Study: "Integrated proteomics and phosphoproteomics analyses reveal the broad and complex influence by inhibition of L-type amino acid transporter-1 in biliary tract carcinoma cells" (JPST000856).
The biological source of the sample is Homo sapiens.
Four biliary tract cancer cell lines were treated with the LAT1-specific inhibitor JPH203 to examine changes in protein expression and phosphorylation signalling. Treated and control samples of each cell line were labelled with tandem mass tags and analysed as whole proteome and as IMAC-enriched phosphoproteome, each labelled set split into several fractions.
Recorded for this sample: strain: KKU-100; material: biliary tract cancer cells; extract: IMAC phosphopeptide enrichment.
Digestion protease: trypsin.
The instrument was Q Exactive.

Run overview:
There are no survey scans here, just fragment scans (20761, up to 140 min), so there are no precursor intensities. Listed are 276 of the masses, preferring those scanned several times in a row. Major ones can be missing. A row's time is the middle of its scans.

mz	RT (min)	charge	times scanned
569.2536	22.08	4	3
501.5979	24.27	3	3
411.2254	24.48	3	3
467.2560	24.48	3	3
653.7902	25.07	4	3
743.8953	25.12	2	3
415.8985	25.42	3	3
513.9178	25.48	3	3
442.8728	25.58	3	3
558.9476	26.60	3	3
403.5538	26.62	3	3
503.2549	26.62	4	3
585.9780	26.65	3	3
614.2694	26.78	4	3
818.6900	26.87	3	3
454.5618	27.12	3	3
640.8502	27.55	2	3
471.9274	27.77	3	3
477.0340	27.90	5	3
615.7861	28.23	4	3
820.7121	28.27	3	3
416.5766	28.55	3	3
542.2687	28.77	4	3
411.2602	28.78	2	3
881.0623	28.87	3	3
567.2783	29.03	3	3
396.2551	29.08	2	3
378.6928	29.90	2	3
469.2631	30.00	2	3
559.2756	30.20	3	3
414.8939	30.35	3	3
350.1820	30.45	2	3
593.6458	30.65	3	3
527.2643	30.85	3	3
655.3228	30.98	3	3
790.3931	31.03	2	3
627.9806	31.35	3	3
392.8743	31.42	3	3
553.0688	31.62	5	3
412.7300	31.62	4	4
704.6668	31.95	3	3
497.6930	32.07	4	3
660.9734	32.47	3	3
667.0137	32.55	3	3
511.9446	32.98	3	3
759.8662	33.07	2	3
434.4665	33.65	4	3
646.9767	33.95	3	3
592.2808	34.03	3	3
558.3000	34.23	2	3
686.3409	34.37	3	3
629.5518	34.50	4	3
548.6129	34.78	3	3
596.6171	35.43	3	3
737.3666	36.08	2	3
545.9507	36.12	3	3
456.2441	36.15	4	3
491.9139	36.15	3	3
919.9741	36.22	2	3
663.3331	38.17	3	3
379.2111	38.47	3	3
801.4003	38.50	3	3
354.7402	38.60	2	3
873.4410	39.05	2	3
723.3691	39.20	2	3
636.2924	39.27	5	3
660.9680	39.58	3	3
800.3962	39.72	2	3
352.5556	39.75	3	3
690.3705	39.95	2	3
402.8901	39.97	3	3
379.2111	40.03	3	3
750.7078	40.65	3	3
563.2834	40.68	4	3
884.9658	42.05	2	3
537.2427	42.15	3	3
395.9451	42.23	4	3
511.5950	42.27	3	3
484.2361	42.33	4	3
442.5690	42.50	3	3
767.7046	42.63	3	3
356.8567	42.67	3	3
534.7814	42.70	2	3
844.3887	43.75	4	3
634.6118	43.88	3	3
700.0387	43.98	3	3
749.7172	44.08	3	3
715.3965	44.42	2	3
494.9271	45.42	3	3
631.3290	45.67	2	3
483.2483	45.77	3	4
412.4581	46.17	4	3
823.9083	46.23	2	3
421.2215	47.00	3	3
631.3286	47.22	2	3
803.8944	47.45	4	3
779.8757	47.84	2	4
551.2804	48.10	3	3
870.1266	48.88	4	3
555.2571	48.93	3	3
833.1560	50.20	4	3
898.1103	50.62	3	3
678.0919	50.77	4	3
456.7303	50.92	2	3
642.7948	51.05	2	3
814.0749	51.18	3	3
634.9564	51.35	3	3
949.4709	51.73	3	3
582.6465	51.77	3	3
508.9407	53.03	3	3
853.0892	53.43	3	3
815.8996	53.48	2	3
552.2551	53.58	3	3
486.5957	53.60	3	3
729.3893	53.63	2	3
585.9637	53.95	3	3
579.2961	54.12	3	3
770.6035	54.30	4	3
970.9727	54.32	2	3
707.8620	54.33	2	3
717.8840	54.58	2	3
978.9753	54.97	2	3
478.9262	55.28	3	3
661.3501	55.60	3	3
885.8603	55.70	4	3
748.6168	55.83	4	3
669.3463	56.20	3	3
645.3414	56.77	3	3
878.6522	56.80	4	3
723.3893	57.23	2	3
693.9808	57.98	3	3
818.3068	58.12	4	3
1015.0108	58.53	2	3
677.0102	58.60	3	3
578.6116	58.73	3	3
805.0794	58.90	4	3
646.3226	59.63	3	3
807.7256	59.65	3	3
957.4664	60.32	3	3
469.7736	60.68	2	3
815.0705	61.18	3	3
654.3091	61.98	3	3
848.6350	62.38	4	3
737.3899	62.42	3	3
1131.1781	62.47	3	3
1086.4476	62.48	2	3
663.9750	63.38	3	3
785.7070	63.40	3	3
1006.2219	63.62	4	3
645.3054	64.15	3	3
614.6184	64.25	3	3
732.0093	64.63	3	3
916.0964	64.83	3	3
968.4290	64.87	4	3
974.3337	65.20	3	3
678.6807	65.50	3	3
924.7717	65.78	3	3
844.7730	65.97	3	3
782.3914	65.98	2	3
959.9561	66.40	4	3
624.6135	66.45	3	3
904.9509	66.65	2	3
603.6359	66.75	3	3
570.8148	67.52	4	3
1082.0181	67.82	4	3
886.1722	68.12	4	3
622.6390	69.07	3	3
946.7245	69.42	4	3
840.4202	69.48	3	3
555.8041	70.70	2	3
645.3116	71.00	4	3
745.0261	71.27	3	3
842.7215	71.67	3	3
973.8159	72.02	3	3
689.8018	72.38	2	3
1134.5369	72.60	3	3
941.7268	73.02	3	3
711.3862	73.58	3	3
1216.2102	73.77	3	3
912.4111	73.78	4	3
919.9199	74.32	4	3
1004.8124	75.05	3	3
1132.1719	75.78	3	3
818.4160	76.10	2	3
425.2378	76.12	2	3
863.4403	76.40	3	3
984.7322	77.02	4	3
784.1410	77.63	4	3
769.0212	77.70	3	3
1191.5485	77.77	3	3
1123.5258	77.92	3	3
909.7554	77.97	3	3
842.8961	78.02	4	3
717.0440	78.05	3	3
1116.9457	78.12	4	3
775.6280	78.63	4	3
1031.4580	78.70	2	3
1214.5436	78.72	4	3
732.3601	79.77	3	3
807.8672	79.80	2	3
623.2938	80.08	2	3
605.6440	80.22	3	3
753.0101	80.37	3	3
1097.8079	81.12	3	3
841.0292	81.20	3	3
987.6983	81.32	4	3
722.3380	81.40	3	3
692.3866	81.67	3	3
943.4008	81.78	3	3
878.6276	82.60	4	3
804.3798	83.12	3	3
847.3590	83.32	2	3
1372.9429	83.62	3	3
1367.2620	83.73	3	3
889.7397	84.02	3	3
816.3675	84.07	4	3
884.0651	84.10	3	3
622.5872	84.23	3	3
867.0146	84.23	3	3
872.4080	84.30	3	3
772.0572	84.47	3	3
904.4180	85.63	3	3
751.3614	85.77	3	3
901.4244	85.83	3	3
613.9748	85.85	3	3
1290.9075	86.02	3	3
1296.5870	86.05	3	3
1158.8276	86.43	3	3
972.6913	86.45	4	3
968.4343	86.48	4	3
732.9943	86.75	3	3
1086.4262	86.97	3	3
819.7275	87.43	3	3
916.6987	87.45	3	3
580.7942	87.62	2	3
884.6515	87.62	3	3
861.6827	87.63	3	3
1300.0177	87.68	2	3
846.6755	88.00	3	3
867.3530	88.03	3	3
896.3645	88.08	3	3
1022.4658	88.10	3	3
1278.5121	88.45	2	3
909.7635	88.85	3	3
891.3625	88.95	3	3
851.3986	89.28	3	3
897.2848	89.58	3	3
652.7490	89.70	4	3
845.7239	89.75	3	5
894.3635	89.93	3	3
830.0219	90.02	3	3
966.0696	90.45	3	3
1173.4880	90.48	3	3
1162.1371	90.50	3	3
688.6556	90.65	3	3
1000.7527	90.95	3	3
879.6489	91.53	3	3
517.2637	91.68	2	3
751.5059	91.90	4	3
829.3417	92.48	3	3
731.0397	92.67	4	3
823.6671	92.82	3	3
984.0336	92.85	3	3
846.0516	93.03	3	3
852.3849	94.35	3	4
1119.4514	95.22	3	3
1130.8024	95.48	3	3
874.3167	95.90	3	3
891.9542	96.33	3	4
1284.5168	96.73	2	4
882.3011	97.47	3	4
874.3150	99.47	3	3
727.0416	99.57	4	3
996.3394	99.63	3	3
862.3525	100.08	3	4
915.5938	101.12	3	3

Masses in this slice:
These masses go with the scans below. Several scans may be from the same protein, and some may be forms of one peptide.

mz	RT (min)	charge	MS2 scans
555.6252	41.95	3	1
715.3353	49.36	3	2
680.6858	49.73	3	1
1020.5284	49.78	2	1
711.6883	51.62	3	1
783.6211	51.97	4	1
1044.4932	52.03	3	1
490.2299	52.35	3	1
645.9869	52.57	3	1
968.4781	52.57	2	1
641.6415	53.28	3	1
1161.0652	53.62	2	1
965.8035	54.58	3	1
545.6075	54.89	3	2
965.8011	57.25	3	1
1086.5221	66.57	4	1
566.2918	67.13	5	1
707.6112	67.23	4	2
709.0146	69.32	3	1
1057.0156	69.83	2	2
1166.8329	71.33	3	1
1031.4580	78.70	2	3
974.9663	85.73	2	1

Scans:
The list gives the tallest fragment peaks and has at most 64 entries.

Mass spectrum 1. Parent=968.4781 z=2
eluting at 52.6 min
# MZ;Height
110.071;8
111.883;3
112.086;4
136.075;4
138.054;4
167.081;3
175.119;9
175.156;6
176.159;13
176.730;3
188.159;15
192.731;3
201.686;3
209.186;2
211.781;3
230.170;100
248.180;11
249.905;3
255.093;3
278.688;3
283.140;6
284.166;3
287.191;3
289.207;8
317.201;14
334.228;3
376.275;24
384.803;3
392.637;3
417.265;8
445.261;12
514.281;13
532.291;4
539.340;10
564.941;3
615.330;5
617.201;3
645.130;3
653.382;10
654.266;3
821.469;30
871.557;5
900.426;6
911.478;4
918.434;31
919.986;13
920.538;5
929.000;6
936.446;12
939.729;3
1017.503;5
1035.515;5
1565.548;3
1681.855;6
Assignments:
  136.08 immonium Y
  230.17 tag ion
  283.14 PAN internal
  289.21 a1
  317.20 b1
  376.28 y1
  417.27 a2
  445.26 b2
  514.28 b3-H2O
  532.29 b3
  539.34 y2
  615.33 b4-H3PO4
  653.38 y3
  821.47 y5
  918.43 b7-H3PO4
  920.54 y6
  1017.50 b8-H3PO4
Best candidate: [TMT6plex]-SQST[Phospho]TSDVPANYK[TMT6plex] (0.45); else [TMT6plex]-SQSTTS[Phospho]DVPANYK[TMT6plex] (0.30); else [TMT6plex]-SQSTT[Phospho]SDVPANYK[TMT6plex] (0.20); else [TMT6plex]-SQS[Phospho]TTSDVPANYK[TMT6plex] (0.05)
Source protein: TBC1 domain family member 22B (TBC1D22B, Q9NU19)

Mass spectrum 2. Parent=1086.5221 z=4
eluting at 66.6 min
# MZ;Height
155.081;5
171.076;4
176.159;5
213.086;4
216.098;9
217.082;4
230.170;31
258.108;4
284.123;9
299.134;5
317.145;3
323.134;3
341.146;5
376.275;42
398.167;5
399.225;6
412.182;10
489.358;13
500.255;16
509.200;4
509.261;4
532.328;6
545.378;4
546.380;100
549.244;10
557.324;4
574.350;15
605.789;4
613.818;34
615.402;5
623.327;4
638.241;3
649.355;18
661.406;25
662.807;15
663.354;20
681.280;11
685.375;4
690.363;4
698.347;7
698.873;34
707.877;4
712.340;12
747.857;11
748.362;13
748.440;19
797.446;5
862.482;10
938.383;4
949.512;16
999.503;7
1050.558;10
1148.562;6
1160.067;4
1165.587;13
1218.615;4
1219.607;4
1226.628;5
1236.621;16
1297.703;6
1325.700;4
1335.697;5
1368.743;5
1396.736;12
Assignments: none made
Best candidate: no reliable match

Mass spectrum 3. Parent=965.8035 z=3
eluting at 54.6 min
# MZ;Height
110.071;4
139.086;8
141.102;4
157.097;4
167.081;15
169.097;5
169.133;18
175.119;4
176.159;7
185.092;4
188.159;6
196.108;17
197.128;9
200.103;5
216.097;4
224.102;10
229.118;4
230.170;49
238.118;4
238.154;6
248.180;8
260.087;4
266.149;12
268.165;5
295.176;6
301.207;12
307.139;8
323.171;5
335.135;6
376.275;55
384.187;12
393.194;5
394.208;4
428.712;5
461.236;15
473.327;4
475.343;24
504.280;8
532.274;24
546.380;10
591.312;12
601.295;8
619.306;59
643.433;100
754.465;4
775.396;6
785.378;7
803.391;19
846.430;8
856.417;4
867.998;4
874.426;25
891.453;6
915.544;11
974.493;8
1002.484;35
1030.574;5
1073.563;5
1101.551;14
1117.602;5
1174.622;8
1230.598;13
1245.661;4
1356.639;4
Assignments:
  141.10 PA-CO internal
  157.10 SP-CO internal
  167.08 SP-H2O internal
  169.10 PA internal
  169.13 PV-CO internal
  185.09 SP internal
  197.13 PV internal
  200.10 AQ internal
  216.10 SQ internal
  229.12 VE internal
  230.17 tag ion
  260.09 GSD internal
  268.17 PVA internal
  301.21 b1
  376.28 y1
  384.19 PSAQ internal
  461.24 b2
  475.34 y2
  504.28 a3
  532.27 b3
  546.38 y3
  591.31 a4
  601.30 b4-H2O
  619.31 b4
  643.43 y4
  754.47 y5-NH3
  775.40 a6
  785.38 b6-H2O
  803.39 b6
  846.43 a7
  856.42 b7-H2O
  874.43 b7
  915.54 y7
  974.49 a8
  1002.48 b8
  1030.57 y8
  1073.56 a9
  1101.55 b9
  1117.60 y9
  1174.62 y10
  1230.60 b10
  1245.66 y11
  1356.64 b12-H3PO4
Best candidate: [TMT6plex]-AC[Carbamidomethyl]ASPSAQVEGS[Phospho]PVAGSDGSQPAVK[TMT6plex] (0.99)
Source protein: Leucine-rich repeat and WD repeat-containing protein 1 (LRWD1, Q9UFC0)

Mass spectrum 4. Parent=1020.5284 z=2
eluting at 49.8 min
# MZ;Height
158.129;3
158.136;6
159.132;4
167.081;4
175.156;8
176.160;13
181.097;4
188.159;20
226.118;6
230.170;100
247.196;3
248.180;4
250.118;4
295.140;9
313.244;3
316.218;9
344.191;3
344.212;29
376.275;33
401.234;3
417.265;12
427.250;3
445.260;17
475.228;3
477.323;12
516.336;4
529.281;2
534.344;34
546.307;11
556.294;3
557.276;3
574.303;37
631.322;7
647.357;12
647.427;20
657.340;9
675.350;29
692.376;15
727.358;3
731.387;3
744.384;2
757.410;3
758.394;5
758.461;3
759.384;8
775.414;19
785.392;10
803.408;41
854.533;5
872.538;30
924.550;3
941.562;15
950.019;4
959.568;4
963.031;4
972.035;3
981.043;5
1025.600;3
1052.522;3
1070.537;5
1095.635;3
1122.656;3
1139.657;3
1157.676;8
Assignments:
  226.12 QP internal
  230.17 tag ion
  316.22 a1
  344.21 b1
  376.28 y1
  417.27 a2
  427.25 b2-H2O
  445.26 b2
  477.32 y2
  516.34 y3-H2O
  534.34 y3
  546.31 a3
  556.29 b3-H2O
  557.28 b3-NH3
  574.30 b3
  647.36 a4
  647.43 y4
  657.34 b4-H2O
  675.35 b4
  758.46 y5-NH3
  775.41 a5
  785.39 b5-H2O
  803.41 b5
  854.53 y6-H2O
  872.54 y6
  941.56 y7-H3PO4
  1070.54 b8-H3PO4
  1139.66 y9-H3PO4
Best candidate: [TMT6plex]-NTETQPTS[Phospho]PQLGTK[TMT6plex] (0.80); else [TMT6plex]-NTETQPT[Phospho]SPQLGTK[TMT6plex] (0.20)
Source protein: Isoform 2 of Bromodomain-containing protein 1 (BRD1, O95696-2)

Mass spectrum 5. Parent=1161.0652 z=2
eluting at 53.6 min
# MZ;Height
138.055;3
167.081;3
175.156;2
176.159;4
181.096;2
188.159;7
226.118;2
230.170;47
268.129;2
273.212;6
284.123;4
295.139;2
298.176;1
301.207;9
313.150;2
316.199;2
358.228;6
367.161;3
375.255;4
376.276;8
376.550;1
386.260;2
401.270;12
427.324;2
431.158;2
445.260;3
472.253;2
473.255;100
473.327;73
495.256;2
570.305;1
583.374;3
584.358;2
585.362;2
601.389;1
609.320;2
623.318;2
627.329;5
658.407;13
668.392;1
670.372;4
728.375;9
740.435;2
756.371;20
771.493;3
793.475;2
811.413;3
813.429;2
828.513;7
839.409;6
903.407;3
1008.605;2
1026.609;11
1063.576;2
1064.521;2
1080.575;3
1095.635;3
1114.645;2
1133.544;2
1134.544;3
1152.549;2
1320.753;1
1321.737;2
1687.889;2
Assignments:
  226.12 PQ internal
  230.17 tag ion
  273.21 a1
  284.12 PGE internal
  301.21 b1
  358.23 b2
  376.28 y1
  431.16 PGEM[Oxidation] internal
  445.26 a3
  473.26 b3
  473.33 y2
  570.31 b4
  583.37 y3-H2O
  584.36 y3-NH3
  601.39 y3
  609.32 b5-H2O
  627.33 b5
  658.41 y4
  728.38 a6
  756.37 b6
  771.49 y5
  828.51 y6
  839.41 b7-CH4SO
  903.41 b7
  1008.61 y8-H2O
  1026.61 y8
  1064.52 b9-CH4SO
  1095.64 y9-H3PO4
  1152.55 parent-NH3++
  1320.75 y11-H3PO4
Best candidate: [TMT6plex]-AGDPGEM[Oxidation]PQS[Phospho]PTGLGQPK[TMT6plex] (0.99)
Source protein: Bromodomain adjacent to zinc finger domain protein 2A (BAZ2A, Q9UIF9)

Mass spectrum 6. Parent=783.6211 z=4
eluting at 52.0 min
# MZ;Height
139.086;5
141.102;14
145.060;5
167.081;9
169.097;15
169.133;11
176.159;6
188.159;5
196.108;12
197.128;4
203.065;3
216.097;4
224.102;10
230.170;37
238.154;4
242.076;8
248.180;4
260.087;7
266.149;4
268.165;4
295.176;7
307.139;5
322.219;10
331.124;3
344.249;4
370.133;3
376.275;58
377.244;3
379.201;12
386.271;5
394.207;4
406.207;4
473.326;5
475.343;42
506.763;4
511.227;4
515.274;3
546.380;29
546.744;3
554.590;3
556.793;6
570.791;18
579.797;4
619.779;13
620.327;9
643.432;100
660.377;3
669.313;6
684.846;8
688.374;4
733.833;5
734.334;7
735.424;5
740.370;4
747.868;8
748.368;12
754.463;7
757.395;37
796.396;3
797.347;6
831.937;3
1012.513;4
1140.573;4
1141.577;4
Compared with scan 3, the neutral mass is about 236.07 Da heavier. Shared peaks include scan 3's y1, y2, y3 and y4.
Assignments:
  141.10 PA-CO internal
  145.06 GS internal
  169.10 PA internal
  169.13 PV-CO internal
  197.13 PV internal
  203.07 SD internal
  216.10 SQ internal
  230.17 tag ion
  242.08 GSD-H2O internal
  260.09 GSD internal
  268.17 PVA internal
  322.22 y4++
  331.12 AGSD internal
  376.28 y1
  379.20 b5-H3PO4++
  386.27 b1
  475.34 y2
  506.76 b8-H3PO4++
  511.23 b7-H2O++
  546.38 y3
  546.74 b8-H2O++
  570.79 b9-H3PO4++
  619.78 b9++
  620.33 b10-H3PO4++
  643.43 y4
  660.38 a4
  669.31 b10++
  684.85 b11-H3PO4++
  688.37 b4
  733.83 b11++
  734.33 b11++ isotope
  754.46 y5-NH3
  757.40 b5-H3PO4
  1012.51 b8-H3PO4
  1140.57 b9-H3PO4
  1141.58 b9-H3PO4 isotope
Best candidate: [TMT6plex]-RAC[Carbamidomethyl]AS[Phospho]PSAQVEGS[Phospho]PVAGSDGSQPAVK[TMT6plex] (0.65); else [TMT6plex]-RAC[Carbamidomethyl]AS[Phospho]PSAQVEGSPVAGS[Phospho]DGSQPAVK[TMT6plex] (0.20); else [TMT6plex]-RAC[Carbamidomethyl]AS[Phospho]PSAQVEGSPVAGSDGS[Phospho]QPAVK[TMT6plex] (0.05)
Source protein: Leucine-rich repeat and WD repeat-containing protein 1 (LRWD1, Q9UFC0)

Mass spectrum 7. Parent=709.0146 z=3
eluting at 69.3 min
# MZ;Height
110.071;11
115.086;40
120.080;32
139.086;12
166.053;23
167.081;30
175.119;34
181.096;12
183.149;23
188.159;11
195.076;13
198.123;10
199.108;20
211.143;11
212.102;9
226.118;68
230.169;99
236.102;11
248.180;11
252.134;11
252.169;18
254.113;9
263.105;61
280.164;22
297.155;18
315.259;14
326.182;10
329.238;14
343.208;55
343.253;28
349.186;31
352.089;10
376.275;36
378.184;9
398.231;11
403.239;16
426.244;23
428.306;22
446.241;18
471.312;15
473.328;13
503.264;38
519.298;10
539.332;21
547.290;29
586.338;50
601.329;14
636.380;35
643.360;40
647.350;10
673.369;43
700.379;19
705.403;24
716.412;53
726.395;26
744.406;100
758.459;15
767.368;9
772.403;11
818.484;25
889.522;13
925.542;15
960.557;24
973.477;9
Assignments:
  175.12 y1
  230.17 tag ion
  297.16 PQA internal
  315.26 a1
  326.18 y3-NH3
  343.21 y3
  343.25 b1
  426.24 y4-H3PO4
  471.31 b2
  539.33 y5-H3PO4
  586.34 b3
  636.38 y6-H3PO4
  643.36 b4
  716.41 a5
  726.40 b5-H2O
  744.41 b5
Best candidate: [TMT6plex]-LQDGTPQAALS[Phospho]PLT[Phospho]PAR (0.98)
Source protein: Smoothelin (SMTN, P53814)

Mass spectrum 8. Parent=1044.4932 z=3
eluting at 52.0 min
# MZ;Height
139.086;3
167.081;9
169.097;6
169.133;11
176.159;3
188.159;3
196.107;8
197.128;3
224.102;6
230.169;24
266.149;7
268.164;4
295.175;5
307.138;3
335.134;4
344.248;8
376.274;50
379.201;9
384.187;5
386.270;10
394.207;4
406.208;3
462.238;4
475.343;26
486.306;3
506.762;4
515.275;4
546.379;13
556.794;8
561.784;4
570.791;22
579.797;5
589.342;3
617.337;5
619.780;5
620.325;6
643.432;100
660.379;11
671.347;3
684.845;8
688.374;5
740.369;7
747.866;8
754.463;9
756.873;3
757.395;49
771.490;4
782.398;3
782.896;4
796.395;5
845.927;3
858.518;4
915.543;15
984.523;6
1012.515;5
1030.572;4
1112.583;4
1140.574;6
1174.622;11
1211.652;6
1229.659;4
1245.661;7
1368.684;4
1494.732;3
Compared with scan 3, the neutral mass is about 236.07 Da heavier. Shared peaks include that scan's y1, y2, y3, y4, y7, y8, y10 and y11.
Assignments:
  169.10 PA internal
  169.13 PV-CO internal
  197.13 PV internal
  230.17 tag ion
  268.16 PVA internal
  376.27 y1
  379.20 b5-H3PO4++
  384.19 PSAQ internal
  386.27 b1
  475.34 y2
  506.76 b8-H3PO4++
  546.38 y3
  570.79 b9-H3PO4++
  589.34 a3
  617.34 b3
  619.78 b9++
  620.33 b10-H3PO4++
  643.43 y4
  660.38 a4
  671.35 b4-NH3
  684.85 b11-H3PO4++
  688.37 b4
  754.46 y5-NH3
  757.40 b5-H3PO4
  771.49 y5
  858.52 y6
  915.54 y7
  1012.52 b8-H3PO4
  1030.57 y8
  1140.57 b9-H3PO4
  1174.62 y10
  1245.66 y11
  1368.68 b11-H3PO4
Best candidate: [TMT6plex]-RAC[Carbamidomethyl]AS[Phospho]PSAQVEGS[Phospho]PVAGSDGSQPAVK[TMT6plex] (0.98)
Source protein: Leucine-rich repeat and WD repeat-containing protein 1 (LRWD1, Q9UFC0)

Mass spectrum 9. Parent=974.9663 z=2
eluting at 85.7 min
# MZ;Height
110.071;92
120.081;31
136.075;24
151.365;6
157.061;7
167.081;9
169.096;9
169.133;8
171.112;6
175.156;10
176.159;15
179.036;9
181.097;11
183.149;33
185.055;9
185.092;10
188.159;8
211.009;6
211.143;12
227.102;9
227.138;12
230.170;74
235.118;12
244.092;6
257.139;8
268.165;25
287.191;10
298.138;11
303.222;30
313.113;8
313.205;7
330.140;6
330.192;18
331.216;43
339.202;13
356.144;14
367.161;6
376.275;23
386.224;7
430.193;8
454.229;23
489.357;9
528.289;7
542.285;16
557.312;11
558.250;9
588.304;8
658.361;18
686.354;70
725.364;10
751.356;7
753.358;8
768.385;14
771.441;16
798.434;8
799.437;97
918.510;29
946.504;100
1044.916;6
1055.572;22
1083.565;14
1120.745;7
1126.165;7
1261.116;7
Assignments:
  110.07 immonium H
  120.08 immonium F
  171.11 LG internal
  183.15 PL-CO internal
  211.14 PL internal
  227.10 PE internal
  230.17 tag ion
  235.12 HP internal
  244.09 GAD internal
  268.17 PLG internal
  303.22 a1
  331.22 b1
  339.20 PLGA internal
  356.14 PEE internal
  430.19 y4-H3PO4
  454.23 PLGAD internal
  542.29 b7++
  557.31 b3
  558.25 y6-H3PO4
  658.36 a4
  686.35 b4
  753.36 PEELFH internal
  768.39 y8-H3PO4
  771.44 a5
  799.44 b5
  918.51 a6
  946.50 b6
  1055.57 a7
  1083.57 b7
Best candidate: [TMT6plex]-TPEELFHPLGADS[Phospho]QV (0.99)
Source protein: Solute carrier family 2, facilitated glucose transporter member 1 (SLC2A1, P11166)

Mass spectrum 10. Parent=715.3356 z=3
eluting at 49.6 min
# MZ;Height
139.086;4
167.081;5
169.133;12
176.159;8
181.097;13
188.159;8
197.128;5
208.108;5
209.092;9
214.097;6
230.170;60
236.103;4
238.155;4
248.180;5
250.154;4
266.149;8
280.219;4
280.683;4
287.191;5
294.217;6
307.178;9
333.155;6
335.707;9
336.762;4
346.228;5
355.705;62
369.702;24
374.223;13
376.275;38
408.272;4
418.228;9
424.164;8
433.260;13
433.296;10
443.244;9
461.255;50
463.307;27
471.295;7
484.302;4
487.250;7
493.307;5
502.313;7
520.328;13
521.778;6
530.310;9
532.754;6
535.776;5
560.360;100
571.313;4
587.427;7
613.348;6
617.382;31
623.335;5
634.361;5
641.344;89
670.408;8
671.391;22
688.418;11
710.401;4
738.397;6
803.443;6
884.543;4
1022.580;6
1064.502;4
Assignments:
  169.13 PV-CO internal
  197.13 PV internal
  230.17 tag ion
  280.68 y3++
  287.19 b1
  335.71 y4-H2O++
  346.23 a2
  374.22 b2
  376.28 y1
  433.26 a3
  443.24 b3-H2O
  461.26 b3
  463.31 y2
  560.36 y3
  641.34 b5-H3PO4
  670.41 y4-H2O
  671.39 y4-NH3
  688.42 y4
  738.40 b6-H3PO4
  884.54 y6
Best candidate: [TMT6plex]-GSSPT[Phospho]PPC[Carbamidomethyl]S[Phospho]PVQPSK[TMT6plex] (0.99)
Source protein: Double-stranded RNA-binding protein Staufen homolog 2 (STAU2, Q9NUL3)

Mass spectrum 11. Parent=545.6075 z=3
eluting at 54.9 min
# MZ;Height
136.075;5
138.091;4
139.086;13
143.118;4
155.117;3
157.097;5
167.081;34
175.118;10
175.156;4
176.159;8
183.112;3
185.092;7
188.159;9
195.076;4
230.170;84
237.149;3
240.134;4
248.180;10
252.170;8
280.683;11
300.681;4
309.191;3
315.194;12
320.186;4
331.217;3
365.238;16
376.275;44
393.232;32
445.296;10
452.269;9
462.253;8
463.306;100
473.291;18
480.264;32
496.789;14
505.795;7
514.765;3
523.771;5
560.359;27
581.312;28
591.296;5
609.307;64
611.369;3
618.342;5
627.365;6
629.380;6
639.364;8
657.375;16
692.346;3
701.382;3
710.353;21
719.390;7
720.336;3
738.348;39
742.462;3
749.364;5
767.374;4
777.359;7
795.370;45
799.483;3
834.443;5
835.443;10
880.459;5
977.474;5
Assignments:
  136.08 immonium Y
  157.10 PS-CO internal
  167.08 PS-H2O internal
  185.09 PS internal
  230.17 tag ion
  280.68 y3++
  315.19 y4-H3PO4++
  365.24 a1
  376.28 y1
  393.23 b1
  445.30 y2-H2O
  452.27 a2
  462.25 b2-H2O
  463.31 y2
  480.26 b2
  560.36 y3
  581.31 a3
  591.30 b3-H2O
  609.31 b3
  629.38 y4-H3PO4
  710.35 a4
  720.34 b4-H2O
  738.35 b4
  742.46 y5-H3PO4
  767.37 a5
  777.36 b5-H2O
  795.37 b5
  799.48 y6-H3PO4
  977.47 b7-H3PO4
Best candidate: [TMT6plex]-YSEEGLS[Phospho]PSK[TMT6plex] (0.99)
Source protein: Bromodomain adjacent to zinc finger domain protein 2A (BAZ2A, Q9UIF9)

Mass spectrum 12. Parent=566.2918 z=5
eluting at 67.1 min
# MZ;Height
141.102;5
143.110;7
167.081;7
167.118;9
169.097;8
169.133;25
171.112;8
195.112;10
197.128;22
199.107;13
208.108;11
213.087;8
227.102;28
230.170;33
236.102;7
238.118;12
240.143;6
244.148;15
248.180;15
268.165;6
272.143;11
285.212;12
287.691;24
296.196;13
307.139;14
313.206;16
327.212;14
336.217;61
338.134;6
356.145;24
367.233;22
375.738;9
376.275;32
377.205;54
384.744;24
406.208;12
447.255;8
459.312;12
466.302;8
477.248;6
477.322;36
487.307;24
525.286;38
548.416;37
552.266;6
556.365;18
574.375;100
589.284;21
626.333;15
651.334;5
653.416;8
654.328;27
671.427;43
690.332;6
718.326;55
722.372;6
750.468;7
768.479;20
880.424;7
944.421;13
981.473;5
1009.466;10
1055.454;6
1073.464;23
Assignments:
  141.10 PA-CO internal
  167.12 PP-CO internal
  169.10 PA internal
  169.13 PV-CO internal
  171.11 VA internal
  195.11 PP internal
  197.13 PV internal
  199.11 PT internal
  213.09 PD internal
  227.10 EP internal
  230.17 tag ion
  268.17 PAV internal
  287.69 y3++
  296.20 PVV internal
  327.21 y4-H2O++
  336.22 y4++
  338.13 EPE-H2O internal
  356.15 EPE internal
  367.23 PVVA internal
  375.74 y5-H2O++
  376.28 y1
  377.21 b1
  384.74 y5++
  459.31 y2-H2O
  466.30 PVVAV internal
  477.32 y2
  525.29 b3-CH4SO
  552.27 PEEPV internal
  556.37 y3-H2O
  574.38 y3
  589.28 b3
  651.33 PEEPVV internal
  653.42 y4-H2O
  654.33 b4-CH4SO
  671.43 y4
  690.33 a4
  718.33 b4
  750.47 y5-H2O
  768.48 y5
  880.42 b6-CH4SO
  944.42 b6
  1009.47 b7-CH4SO
  1055.45 b7-H2O
  1073.46 b7
Best candidate: [TMT6plex]-M[Oxidation]PDEPEEPVVAVSS[Phospho]PAVPPPTK[TMT6plex] (0.70); else [TMT6plex]-M[Oxidation]PDEPEEPVVAVS[Phospho]SPAVPPPTK[TMT6plex] (0.20)
Source protein: Bromodomain-containing protein 4 (BRD4, O60885)

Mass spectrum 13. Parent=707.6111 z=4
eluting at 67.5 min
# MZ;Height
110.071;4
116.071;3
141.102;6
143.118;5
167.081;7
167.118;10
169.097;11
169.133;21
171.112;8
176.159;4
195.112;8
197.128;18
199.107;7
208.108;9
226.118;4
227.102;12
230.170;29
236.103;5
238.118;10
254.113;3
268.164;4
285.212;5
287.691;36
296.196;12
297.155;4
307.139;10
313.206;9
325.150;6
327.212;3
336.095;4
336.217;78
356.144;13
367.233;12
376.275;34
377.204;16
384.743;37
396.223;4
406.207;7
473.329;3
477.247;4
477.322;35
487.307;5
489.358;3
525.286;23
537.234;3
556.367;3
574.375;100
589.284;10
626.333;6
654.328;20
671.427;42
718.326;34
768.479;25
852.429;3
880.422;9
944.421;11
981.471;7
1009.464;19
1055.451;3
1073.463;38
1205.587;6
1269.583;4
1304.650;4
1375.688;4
Assignments:
  141.10 PA-CO internal
  143.12 VA-CO internal
  167.12 PP-CO internal
  169.10 PA internal
  169.13 PV-CO internal
  171.11 VA internal
  195.11 PP internal
  197.13 PV internal
  199.11 PT internal
  227.10 EP internal
  230.17 tag ion
  268.16 PAV internal
  287.69 y3++
  296.20 PVV internal
  327.21 y4-H2O++
  336.10 S[Phospho]PA internal
  336.22 y4++
  356.14 EPE internal
  367.23 PVVA internal
  376.28 y1
  377.20 b1
  384.74 y5++
  477.32 y2
  525.29 b3-CH4SO
  556.37 y3-H2O
  574.38 y3
  589.28 b3
  654.33 b4-CH4SO
  671.43 y4
  718.33 b4
  768.48 y5
  880.42 b6-CH4SO
  944.42 b6
  1009.46 b7-CH4SO
  1055.45 b7-H2O
  1073.46 b7
  1205.59 b9-CH4SO
  1269.58 b9
  1304.65 b10-CH4SO
  1375.69 b11-CH4SO
Best candidate: [TMT6plex]-M[Oxidation]PDEPEEPVVAVSS[Phospho]PAVPPPTK[TMT6plex] (0.75); else [TMT6plex]-M[Oxidation]PDEPEEPVVAVS[Phospho]SPAVPPPTK[TMT6plex] (0.20)
Source protein: Bromodomain-containing protein 4 (BRD4, O60885)

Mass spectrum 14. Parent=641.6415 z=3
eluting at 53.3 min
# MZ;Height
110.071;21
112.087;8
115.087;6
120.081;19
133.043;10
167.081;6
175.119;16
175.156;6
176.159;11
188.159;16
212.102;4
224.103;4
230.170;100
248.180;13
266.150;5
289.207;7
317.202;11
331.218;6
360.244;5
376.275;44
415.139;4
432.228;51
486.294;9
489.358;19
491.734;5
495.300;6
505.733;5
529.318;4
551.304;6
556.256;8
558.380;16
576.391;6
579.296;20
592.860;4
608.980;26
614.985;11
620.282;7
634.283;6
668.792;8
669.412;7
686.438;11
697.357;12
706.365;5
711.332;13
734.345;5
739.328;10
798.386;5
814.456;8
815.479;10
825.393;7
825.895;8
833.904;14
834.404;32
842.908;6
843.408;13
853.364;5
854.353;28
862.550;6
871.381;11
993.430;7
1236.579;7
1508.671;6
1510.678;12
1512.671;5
Assignments:
  112.09 immonium R-NH3
  120.08 immonium F
  133.04 immonium C(cam)
  230.17 tag ion
  289.21 a1
  317.20 b1
  376.28 y1
  432.23 b2
  486.29 y6-H3PO4++
  489.36 y2
  505.73 b6++
  551.30 a3
  558.38 y3-H3PO4
  579.30 b3
  608.98 parent-H3PO4+++
  634.28 b8++
  668.79 b9-H3PO4++
  686.44 y4-H3PO4
  697.36 y9-H3PO4++
  711.33 a4
  739.33 b4
  815.48 y5-H3PO4
  854.35 b5
  993.43 b6-NH3
Best candidate: [TMT6plex]-SDFC[Carbamidomethyl]DREQS[Phospho]LK[TMT6plex] (0.99)
Source protein: Semaphorin-4D (SEMA4D, Q92854)

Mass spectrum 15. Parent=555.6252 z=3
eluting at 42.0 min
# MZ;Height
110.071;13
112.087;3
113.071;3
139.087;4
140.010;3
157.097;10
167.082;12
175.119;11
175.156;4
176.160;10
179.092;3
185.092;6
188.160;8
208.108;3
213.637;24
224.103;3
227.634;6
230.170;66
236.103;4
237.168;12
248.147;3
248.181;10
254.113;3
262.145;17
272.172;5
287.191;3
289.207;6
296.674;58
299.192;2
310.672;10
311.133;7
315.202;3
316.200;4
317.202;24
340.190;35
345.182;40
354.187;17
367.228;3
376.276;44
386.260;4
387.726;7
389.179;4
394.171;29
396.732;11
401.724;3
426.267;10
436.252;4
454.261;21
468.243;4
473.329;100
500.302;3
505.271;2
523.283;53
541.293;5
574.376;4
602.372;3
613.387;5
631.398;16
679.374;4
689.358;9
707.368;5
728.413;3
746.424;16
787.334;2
Assignments:
  110.07 immonium H
  157.10 PS-CO internal
  167.08 PS-H2O internal
  185.09 PS internal
  227.63 b2++
  230.17 tag ion
  237.17 y2++
  262.15 b3-H3PO4++
  289.21 a1
  310.67 b4-H3PO4++
  311.13 b3++
  316.20 y4++
  317.20 b1
  354.19 b5-H3PO4++
  376.28 y1
  394.17 b5-H2O++
  426.27 a2
  436.25 b2-H2O
  454.26 b2
  468.24 b7-H3PO4++
  473.33 y2
  523.28 b3-H3PO4
  574.38 y3
  613.39 y4-H2O
  631.40 y4
  707.37 b5-H3PO4
  728.41 y5-H2O
  746.42 y5
  787.33 b5-H2O
Best candidate: [TMT6plex]-SHS[Phospho]PSIDGTPK[TMT6plex] selected as M+1 (0.99)
Source protein: Poly(A) polymerase gamma (PAPOLG, Q9BWT3)

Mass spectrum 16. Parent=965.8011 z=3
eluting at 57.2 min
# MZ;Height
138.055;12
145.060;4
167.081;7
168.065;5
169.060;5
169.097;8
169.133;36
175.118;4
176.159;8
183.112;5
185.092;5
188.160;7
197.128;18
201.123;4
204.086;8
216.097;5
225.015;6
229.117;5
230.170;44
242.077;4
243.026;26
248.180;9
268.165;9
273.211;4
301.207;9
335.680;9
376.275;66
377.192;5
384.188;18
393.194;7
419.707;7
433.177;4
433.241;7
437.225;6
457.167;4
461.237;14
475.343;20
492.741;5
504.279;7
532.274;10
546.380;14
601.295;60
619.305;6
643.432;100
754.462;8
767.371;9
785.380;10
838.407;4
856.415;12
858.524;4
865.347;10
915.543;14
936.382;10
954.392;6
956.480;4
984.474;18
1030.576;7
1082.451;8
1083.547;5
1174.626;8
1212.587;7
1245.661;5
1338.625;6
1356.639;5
The same precursor as scan 3, but 3 min later. A modification may sit on another residue here, which would move the fragments between the two sites. The peaks in common include scan 3's y1, y2, y3, y4, y7, y8, y10 and y11.
Assignments:
  145.06 GS internal
  167.08 PS-H2O internal
  169.10 PA internal
  169.13 PV-CO internal
  185.09 PS internal
  197.13 PV internal
  201.12 VE-CO internal
  216.10 SQ internal
  229.12 VE internal
  230.17 tag ion
  268.17 PVA internal
  273.21 a1
  301.21 b1
  376.28 y1
  384.19 PSAQ internal
  433.24 a2
  461.24 b2
  475.34 y2
  504.28 a3
  532.27 b3
  546.38 y3
  601.30 b4-H3PO4
  643.43 y4
  754.46 y5-NH3
  785.38 b6-H3PO4
  856.42 b7-H3PO4
  858.52 y6
  865.35 b6-H2O
  915.54 y7
  936.38 b7-H2O
  954.39 b7
  984.47 b8-H3PO4
  1030.58 y8
  1082.45 b8
  1083.55 b9-H3PO4
  1174.63 y10
  1212.59 b10-H3PO4
  1245.66 y11
  1356.64 b12-H3PO4
Best candidate: [TMT6plex]-AC[Carbamidomethyl]AS[Phospho]PSAQVEGSPVAGSDGSQPAVK[TMT6plex] (0.95)
Source protein: Leucine-rich repeat and WD repeat-containing protein 1 (LRWD1, Q9UFC0)

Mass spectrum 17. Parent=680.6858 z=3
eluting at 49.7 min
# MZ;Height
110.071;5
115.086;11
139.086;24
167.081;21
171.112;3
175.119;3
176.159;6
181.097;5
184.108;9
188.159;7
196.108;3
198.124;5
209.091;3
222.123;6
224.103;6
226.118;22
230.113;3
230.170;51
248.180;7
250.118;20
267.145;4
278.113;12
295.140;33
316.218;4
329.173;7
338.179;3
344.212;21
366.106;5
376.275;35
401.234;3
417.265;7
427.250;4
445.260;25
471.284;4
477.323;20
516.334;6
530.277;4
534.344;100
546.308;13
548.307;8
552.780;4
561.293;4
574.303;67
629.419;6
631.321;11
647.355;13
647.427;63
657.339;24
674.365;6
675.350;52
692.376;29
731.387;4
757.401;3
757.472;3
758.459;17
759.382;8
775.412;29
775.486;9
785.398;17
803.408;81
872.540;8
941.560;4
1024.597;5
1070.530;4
Assignments:
  171.11 LG internal
  198.12 QP-CO internal
  226.12 QP internal
  230.11 TQ internal
  230.17 tag ion
  316.22 a1
  344.21 b1
  366.11 PTS[Phospho] internal
  376.28 y1
  417.27 a2
  427.25 b2-H2O
  445.26 b2
  471.28 y7-H3PO4++
  477.32 y2
  516.33 y3-H2O
  534.34 y3
  546.31 a3
  574.30 b3
  629.42 y4-H2O
  647.36 a4
  647.43 y4
  657.34 b4-H2O
  675.35 b4
  757.47 y5-H2O
  758.46 y5-NH3
  775.41 a5
  775.49 y5
  785.40 b5-H2O
  803.41 b5
  872.54 y6
  941.56 y7-H3PO4
  1070.53 b8-H3PO4
Best candidate: [TMT6plex]-NTETQPTS[Phospho]PQLGTK[TMT6plex] (0.95); else [TMT6plex]-NTETQPT[Phospho]SPQLGTK[TMT6plex] (0.05)
Source protein: Isoform 2 of Bromodomain-containing protein 1 (BRD1, O95696-2)

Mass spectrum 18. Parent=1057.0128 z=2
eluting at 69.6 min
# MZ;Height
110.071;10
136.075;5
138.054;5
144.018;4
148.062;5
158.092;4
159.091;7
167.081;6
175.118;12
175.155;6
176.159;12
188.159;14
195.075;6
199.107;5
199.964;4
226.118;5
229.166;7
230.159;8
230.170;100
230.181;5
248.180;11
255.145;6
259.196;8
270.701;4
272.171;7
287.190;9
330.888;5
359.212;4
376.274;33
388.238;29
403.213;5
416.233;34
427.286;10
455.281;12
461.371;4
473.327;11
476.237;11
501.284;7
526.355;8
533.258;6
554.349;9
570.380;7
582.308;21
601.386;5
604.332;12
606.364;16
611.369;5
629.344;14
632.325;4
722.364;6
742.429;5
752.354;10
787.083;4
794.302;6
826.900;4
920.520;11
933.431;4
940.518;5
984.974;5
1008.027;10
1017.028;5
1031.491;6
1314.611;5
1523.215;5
Assignments: none made
Best candidate: unassigned

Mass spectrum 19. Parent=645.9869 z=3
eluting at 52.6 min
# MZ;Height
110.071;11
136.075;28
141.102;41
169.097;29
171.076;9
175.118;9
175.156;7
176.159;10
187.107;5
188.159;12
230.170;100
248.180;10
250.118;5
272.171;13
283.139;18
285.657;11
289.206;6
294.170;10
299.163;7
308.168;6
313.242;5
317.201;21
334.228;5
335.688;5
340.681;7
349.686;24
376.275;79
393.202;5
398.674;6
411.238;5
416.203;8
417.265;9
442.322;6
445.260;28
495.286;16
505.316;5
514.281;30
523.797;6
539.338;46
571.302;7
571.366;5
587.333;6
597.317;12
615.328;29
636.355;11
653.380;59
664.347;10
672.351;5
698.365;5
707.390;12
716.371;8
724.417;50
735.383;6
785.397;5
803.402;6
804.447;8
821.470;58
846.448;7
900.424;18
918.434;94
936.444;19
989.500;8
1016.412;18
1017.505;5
Assignments:
  136.08 immonium Y
  141.10 PA-CO internal
  169.10 PA internal
  230.17 tag ion
  283.14 PAN internal
  289.21 a1
  317.20 b1
  376.28 y1
  411.24 y5++
  417.27 a2
  445.26 b2
  514.28 b3-H3PO4
  539.34 y2
  615.33 b4-H3PO4
  636.36 y3-NH3
  653.38 y3
  707.39 y4-NH3
  716.37 b5-H3PO4
  724.42 y4
  803.40 b6-H3PO4
  804.45 y5-NH3
  821.47 y5
  918.43 b7-H3PO4
  1016.41 b7
  1017.51 b8-H3PO4
Best candidate: [TMT6plex]-SQS[Phospho]TTSDVPANYK[TMT6plex] (0.85); else [TMT6plex]-SQST[Phospho]TSDVPANYK[TMT6plex] (0.10)
Source protein: TBC1 domain family member 22B (TBC1D22B, Q9NU19)

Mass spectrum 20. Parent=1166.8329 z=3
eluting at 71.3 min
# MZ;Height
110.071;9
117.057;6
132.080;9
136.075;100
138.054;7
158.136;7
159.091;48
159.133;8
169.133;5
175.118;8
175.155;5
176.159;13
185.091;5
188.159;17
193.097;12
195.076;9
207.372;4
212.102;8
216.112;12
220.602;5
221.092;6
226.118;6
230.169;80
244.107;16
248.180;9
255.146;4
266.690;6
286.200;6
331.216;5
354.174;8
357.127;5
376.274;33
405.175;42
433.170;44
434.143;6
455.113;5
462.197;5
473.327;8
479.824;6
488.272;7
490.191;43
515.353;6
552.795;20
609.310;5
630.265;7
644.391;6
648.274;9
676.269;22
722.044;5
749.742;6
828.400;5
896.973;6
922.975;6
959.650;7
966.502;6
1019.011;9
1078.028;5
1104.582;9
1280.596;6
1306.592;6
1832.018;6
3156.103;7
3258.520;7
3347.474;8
Assignments: none made
Best candidate: no reliable match

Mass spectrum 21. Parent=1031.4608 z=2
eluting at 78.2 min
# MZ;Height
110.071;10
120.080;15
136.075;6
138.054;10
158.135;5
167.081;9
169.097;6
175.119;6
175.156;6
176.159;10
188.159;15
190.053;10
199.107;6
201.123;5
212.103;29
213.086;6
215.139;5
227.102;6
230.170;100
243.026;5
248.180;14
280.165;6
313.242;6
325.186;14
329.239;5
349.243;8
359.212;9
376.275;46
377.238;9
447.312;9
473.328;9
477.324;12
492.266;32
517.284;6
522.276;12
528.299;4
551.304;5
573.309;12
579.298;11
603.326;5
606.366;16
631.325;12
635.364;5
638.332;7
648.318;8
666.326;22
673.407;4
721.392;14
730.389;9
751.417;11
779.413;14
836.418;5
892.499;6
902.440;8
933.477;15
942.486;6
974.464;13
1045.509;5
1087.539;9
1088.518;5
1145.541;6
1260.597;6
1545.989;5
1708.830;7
Assignments:
  120.08 immonium F
  230.17 tag ion
  349.24 a1
  376.28 y1
  377.24 b1
  477.32 y2
  492.27 b2
  551.30 a3
  579.30 b3
  606.37 y3
  638.33 a4
  648.32 b4-H2O
  666.33 b4
  721.39 y4
  751.42 a5
  779.41 b5
  836.42 y5
  892.50 b6
Best candidate: [TMT6plex]-FDSSLLS[Phospho]S[Phospho]DDETK[TMT6plex] (0.99)
Source protein: DNA excision repair protein ERCC-5 (ERCC5, P28715)

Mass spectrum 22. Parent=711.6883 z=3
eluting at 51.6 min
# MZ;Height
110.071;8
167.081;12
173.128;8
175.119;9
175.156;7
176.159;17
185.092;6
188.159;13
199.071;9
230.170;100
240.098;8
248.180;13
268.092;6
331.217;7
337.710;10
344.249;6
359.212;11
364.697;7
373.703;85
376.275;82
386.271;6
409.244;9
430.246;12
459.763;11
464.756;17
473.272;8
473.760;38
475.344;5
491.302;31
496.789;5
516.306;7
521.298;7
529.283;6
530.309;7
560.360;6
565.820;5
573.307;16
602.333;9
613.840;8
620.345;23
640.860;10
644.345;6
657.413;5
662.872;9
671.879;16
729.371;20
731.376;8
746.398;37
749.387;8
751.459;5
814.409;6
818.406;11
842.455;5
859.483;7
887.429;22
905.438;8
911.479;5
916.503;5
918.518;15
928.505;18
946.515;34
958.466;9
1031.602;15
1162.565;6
Assignments:
  230.17 tag ion
  364.70 b5-H2O++
  373.70 b5++
  376.28 y1
  386.27 b1
  430.25 b6++
  464.76 b7-H2O++
  473.76 b7++
  491.30 y2
  521.30 b8-H2O++
  565.82 b9++
  602.33 y3-H2O
  620.35 y3
  729.37 b5-NH3
  731.38 y4-H2O
  746.40 b5
  749.39 y4
  818.41 y5-H3PO4
  842.46 b6-NH3
  859.48 b6
  905.44 y6-H3PO4
  918.52 a7
  928.51 b7-H2O
  946.52 b7
Best candidate: [TMT6plex]-RASSDLSIASS[Phospho]EEDK[TMT6plex] (0.80); else [TMT6plex]-RASSDLSIAS[Phospho]SEEDK[TMT6plex] (0.20)
Source protein: STE20-like serine/threonine-protein kinase (SLK, Q9H2G2)

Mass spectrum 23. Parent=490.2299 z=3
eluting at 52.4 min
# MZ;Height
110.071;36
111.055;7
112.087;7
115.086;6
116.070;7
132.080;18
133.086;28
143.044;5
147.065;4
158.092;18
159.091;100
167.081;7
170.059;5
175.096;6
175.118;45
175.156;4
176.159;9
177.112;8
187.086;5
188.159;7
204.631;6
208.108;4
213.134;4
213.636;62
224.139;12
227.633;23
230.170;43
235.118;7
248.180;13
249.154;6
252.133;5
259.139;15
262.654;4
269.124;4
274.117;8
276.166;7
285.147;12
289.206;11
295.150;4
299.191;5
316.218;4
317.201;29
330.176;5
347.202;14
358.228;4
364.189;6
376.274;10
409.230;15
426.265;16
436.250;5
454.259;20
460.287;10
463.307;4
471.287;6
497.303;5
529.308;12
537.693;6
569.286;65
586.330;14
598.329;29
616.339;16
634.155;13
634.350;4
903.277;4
Assignments:
  110.07 immonium H
  112.09 immonium R-NH3
  158.09 y1-NH3
  159.09 immonium W
  175.12 y1
  227.63 b2++
  230.17 tag ion
  259.14 y2-NH3
  274.12 WS internal
  276.17 y2
  285.15 b3++
  289.21 a1
  317.20 b1
  330.18 y3-NH3
  347.20 y3
  426.27 a2
  436.25 b2-H2O
  454.26 b2
  460.29 y4
  529.31 y5-H3PO4
  569.29 b3
  616.34 y6-H3PO4
Best candidate: [TMT6plex]-SHDWSS[Phospho]LATR (0.90); else [TMT6plex]-SHDWS[Phospho]SLATR (0.05)
Source protein: Cullin-7 (CUL7, Q14999)

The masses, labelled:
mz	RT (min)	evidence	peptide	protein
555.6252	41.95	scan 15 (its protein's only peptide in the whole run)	[TMT6plex]-SHS[Phospho]PSIDGTPK[TMT6plex] selected as M+1	PAPOLG (rests on one peptide)
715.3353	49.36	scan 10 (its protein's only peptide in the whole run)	[TMT6plex]-GSSPT[Phospho]PPC[Carbamidomethyl]S[Phospho]PVQPSK[TMT6plex]	STAU2 (rests on one peptide)
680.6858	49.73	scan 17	[TMT6plex]-NTETQPTS[Phospho]PQLGTK[TMT6plex] (site uncertain)	BRD1
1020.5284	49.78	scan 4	[TMT6plex]-NTETQPTS[Phospho]PQLGTK[TMT6plex] (site uncertain)	BRD1
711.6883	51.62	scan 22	[TMT6plex]-RASSDLSIASS[Phospho]EEDK[TMT6plex] (site uncertain)	SLK
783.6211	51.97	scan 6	[TMT6plex]-RAC[Carbamidomethyl]AS[Phospho]PSAQVEGS[Phospho]PVAGSDGSQPAVK[TMT6plex] (site uncertain)	LRWD1
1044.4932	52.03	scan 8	[TMT6plex]-RAC[Carbamidomethyl]AS[Phospho]PSAQVEGS[Phospho]PVAGSDGSQPAVK[TMT6plex]	LRWD1
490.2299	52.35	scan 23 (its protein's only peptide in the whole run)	[TMT6plex]-SHDWSS[Phospho]LATR (site uncertain)	CUL7 (rests on one peptide)
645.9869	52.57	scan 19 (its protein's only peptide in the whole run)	[TMT6plex]-SQS[Phospho]TTSDVPANYK[TMT6plex] (site uncertain)	TBC1D22B (rests on one peptide)
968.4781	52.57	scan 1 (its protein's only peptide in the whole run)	[TMT6plex]-SQST[Phospho]TSDVPANYK[TMT6plex] (site uncertain)	TBC1D22B (rests on one peptide)
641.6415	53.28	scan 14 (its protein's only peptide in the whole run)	[TMT6plex]-SDFC[Carbamidomethyl]DREQS[Phospho]LK[TMT6plex]	SEMA4D (rests on one peptide)
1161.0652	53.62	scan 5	[TMT6plex]-AGDPGEM[Oxidation]PQS[Phospho]PTGLGQPK[TMT6plex]	BAZ2A
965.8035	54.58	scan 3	[TMT6plex]-AC[Carbamidomethyl]ASPSAQVEGS[Phospho]PVAGSDGSQPAVK[TMT6plex]	LRWD1
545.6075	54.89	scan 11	[TMT6plex]-YSEEGLS[Phospho]PSK[TMT6plex]	BAZ2A
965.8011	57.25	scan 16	[TMT6plex]-AC[Carbamidomethyl]AS[Phospho]PSAQVEGSPVAGSDGSQPAVK[TMT6plex]	LRWD1
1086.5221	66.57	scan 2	unassigned	-
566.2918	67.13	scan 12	[TMT6plex]-M[Oxidation]PDEPEEPVVAVSS[Phospho]PAVPPPTK[TMT6plex] (site uncertain)	BRD4
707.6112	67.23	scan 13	[TMT6plex]-M[Oxidation]PDEPEEPVVAVSS[Phospho]PAVPPPTK[TMT6plex] (site uncertain)	BRD4
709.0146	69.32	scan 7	[TMT6plex]-LQDGTPQAALS[Phospho]PLT[Phospho]PAR	SMTN
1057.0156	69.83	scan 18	unassigned	-
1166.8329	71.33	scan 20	unassigned	-
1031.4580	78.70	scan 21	[TMT6plex]-FDSSLLS[Phospho]S[Phospho]DDETK[TMT6plex]	ERCC5
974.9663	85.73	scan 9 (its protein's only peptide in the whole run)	[TMT6plex]-TPEELFHPLGADS[Phospho]QV	SLC2A1 (rests on one peptide)

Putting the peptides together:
- Scans 3, 6, 8 and 16: 2 peptides of Leucine-rich repeat and WD repeat-containing protein 1 (LRWD1, Q9UFC0). These scans cover residues 247-272 of its 647 residues.
- Scans 5 and 11: 2 peptides of Bromodomain adjacent to zinc finger domain protein 2A (BAZ2A, Q9UIF9). These scans cover residues 1388-1405 and 1777-1786 of its 1905 residues.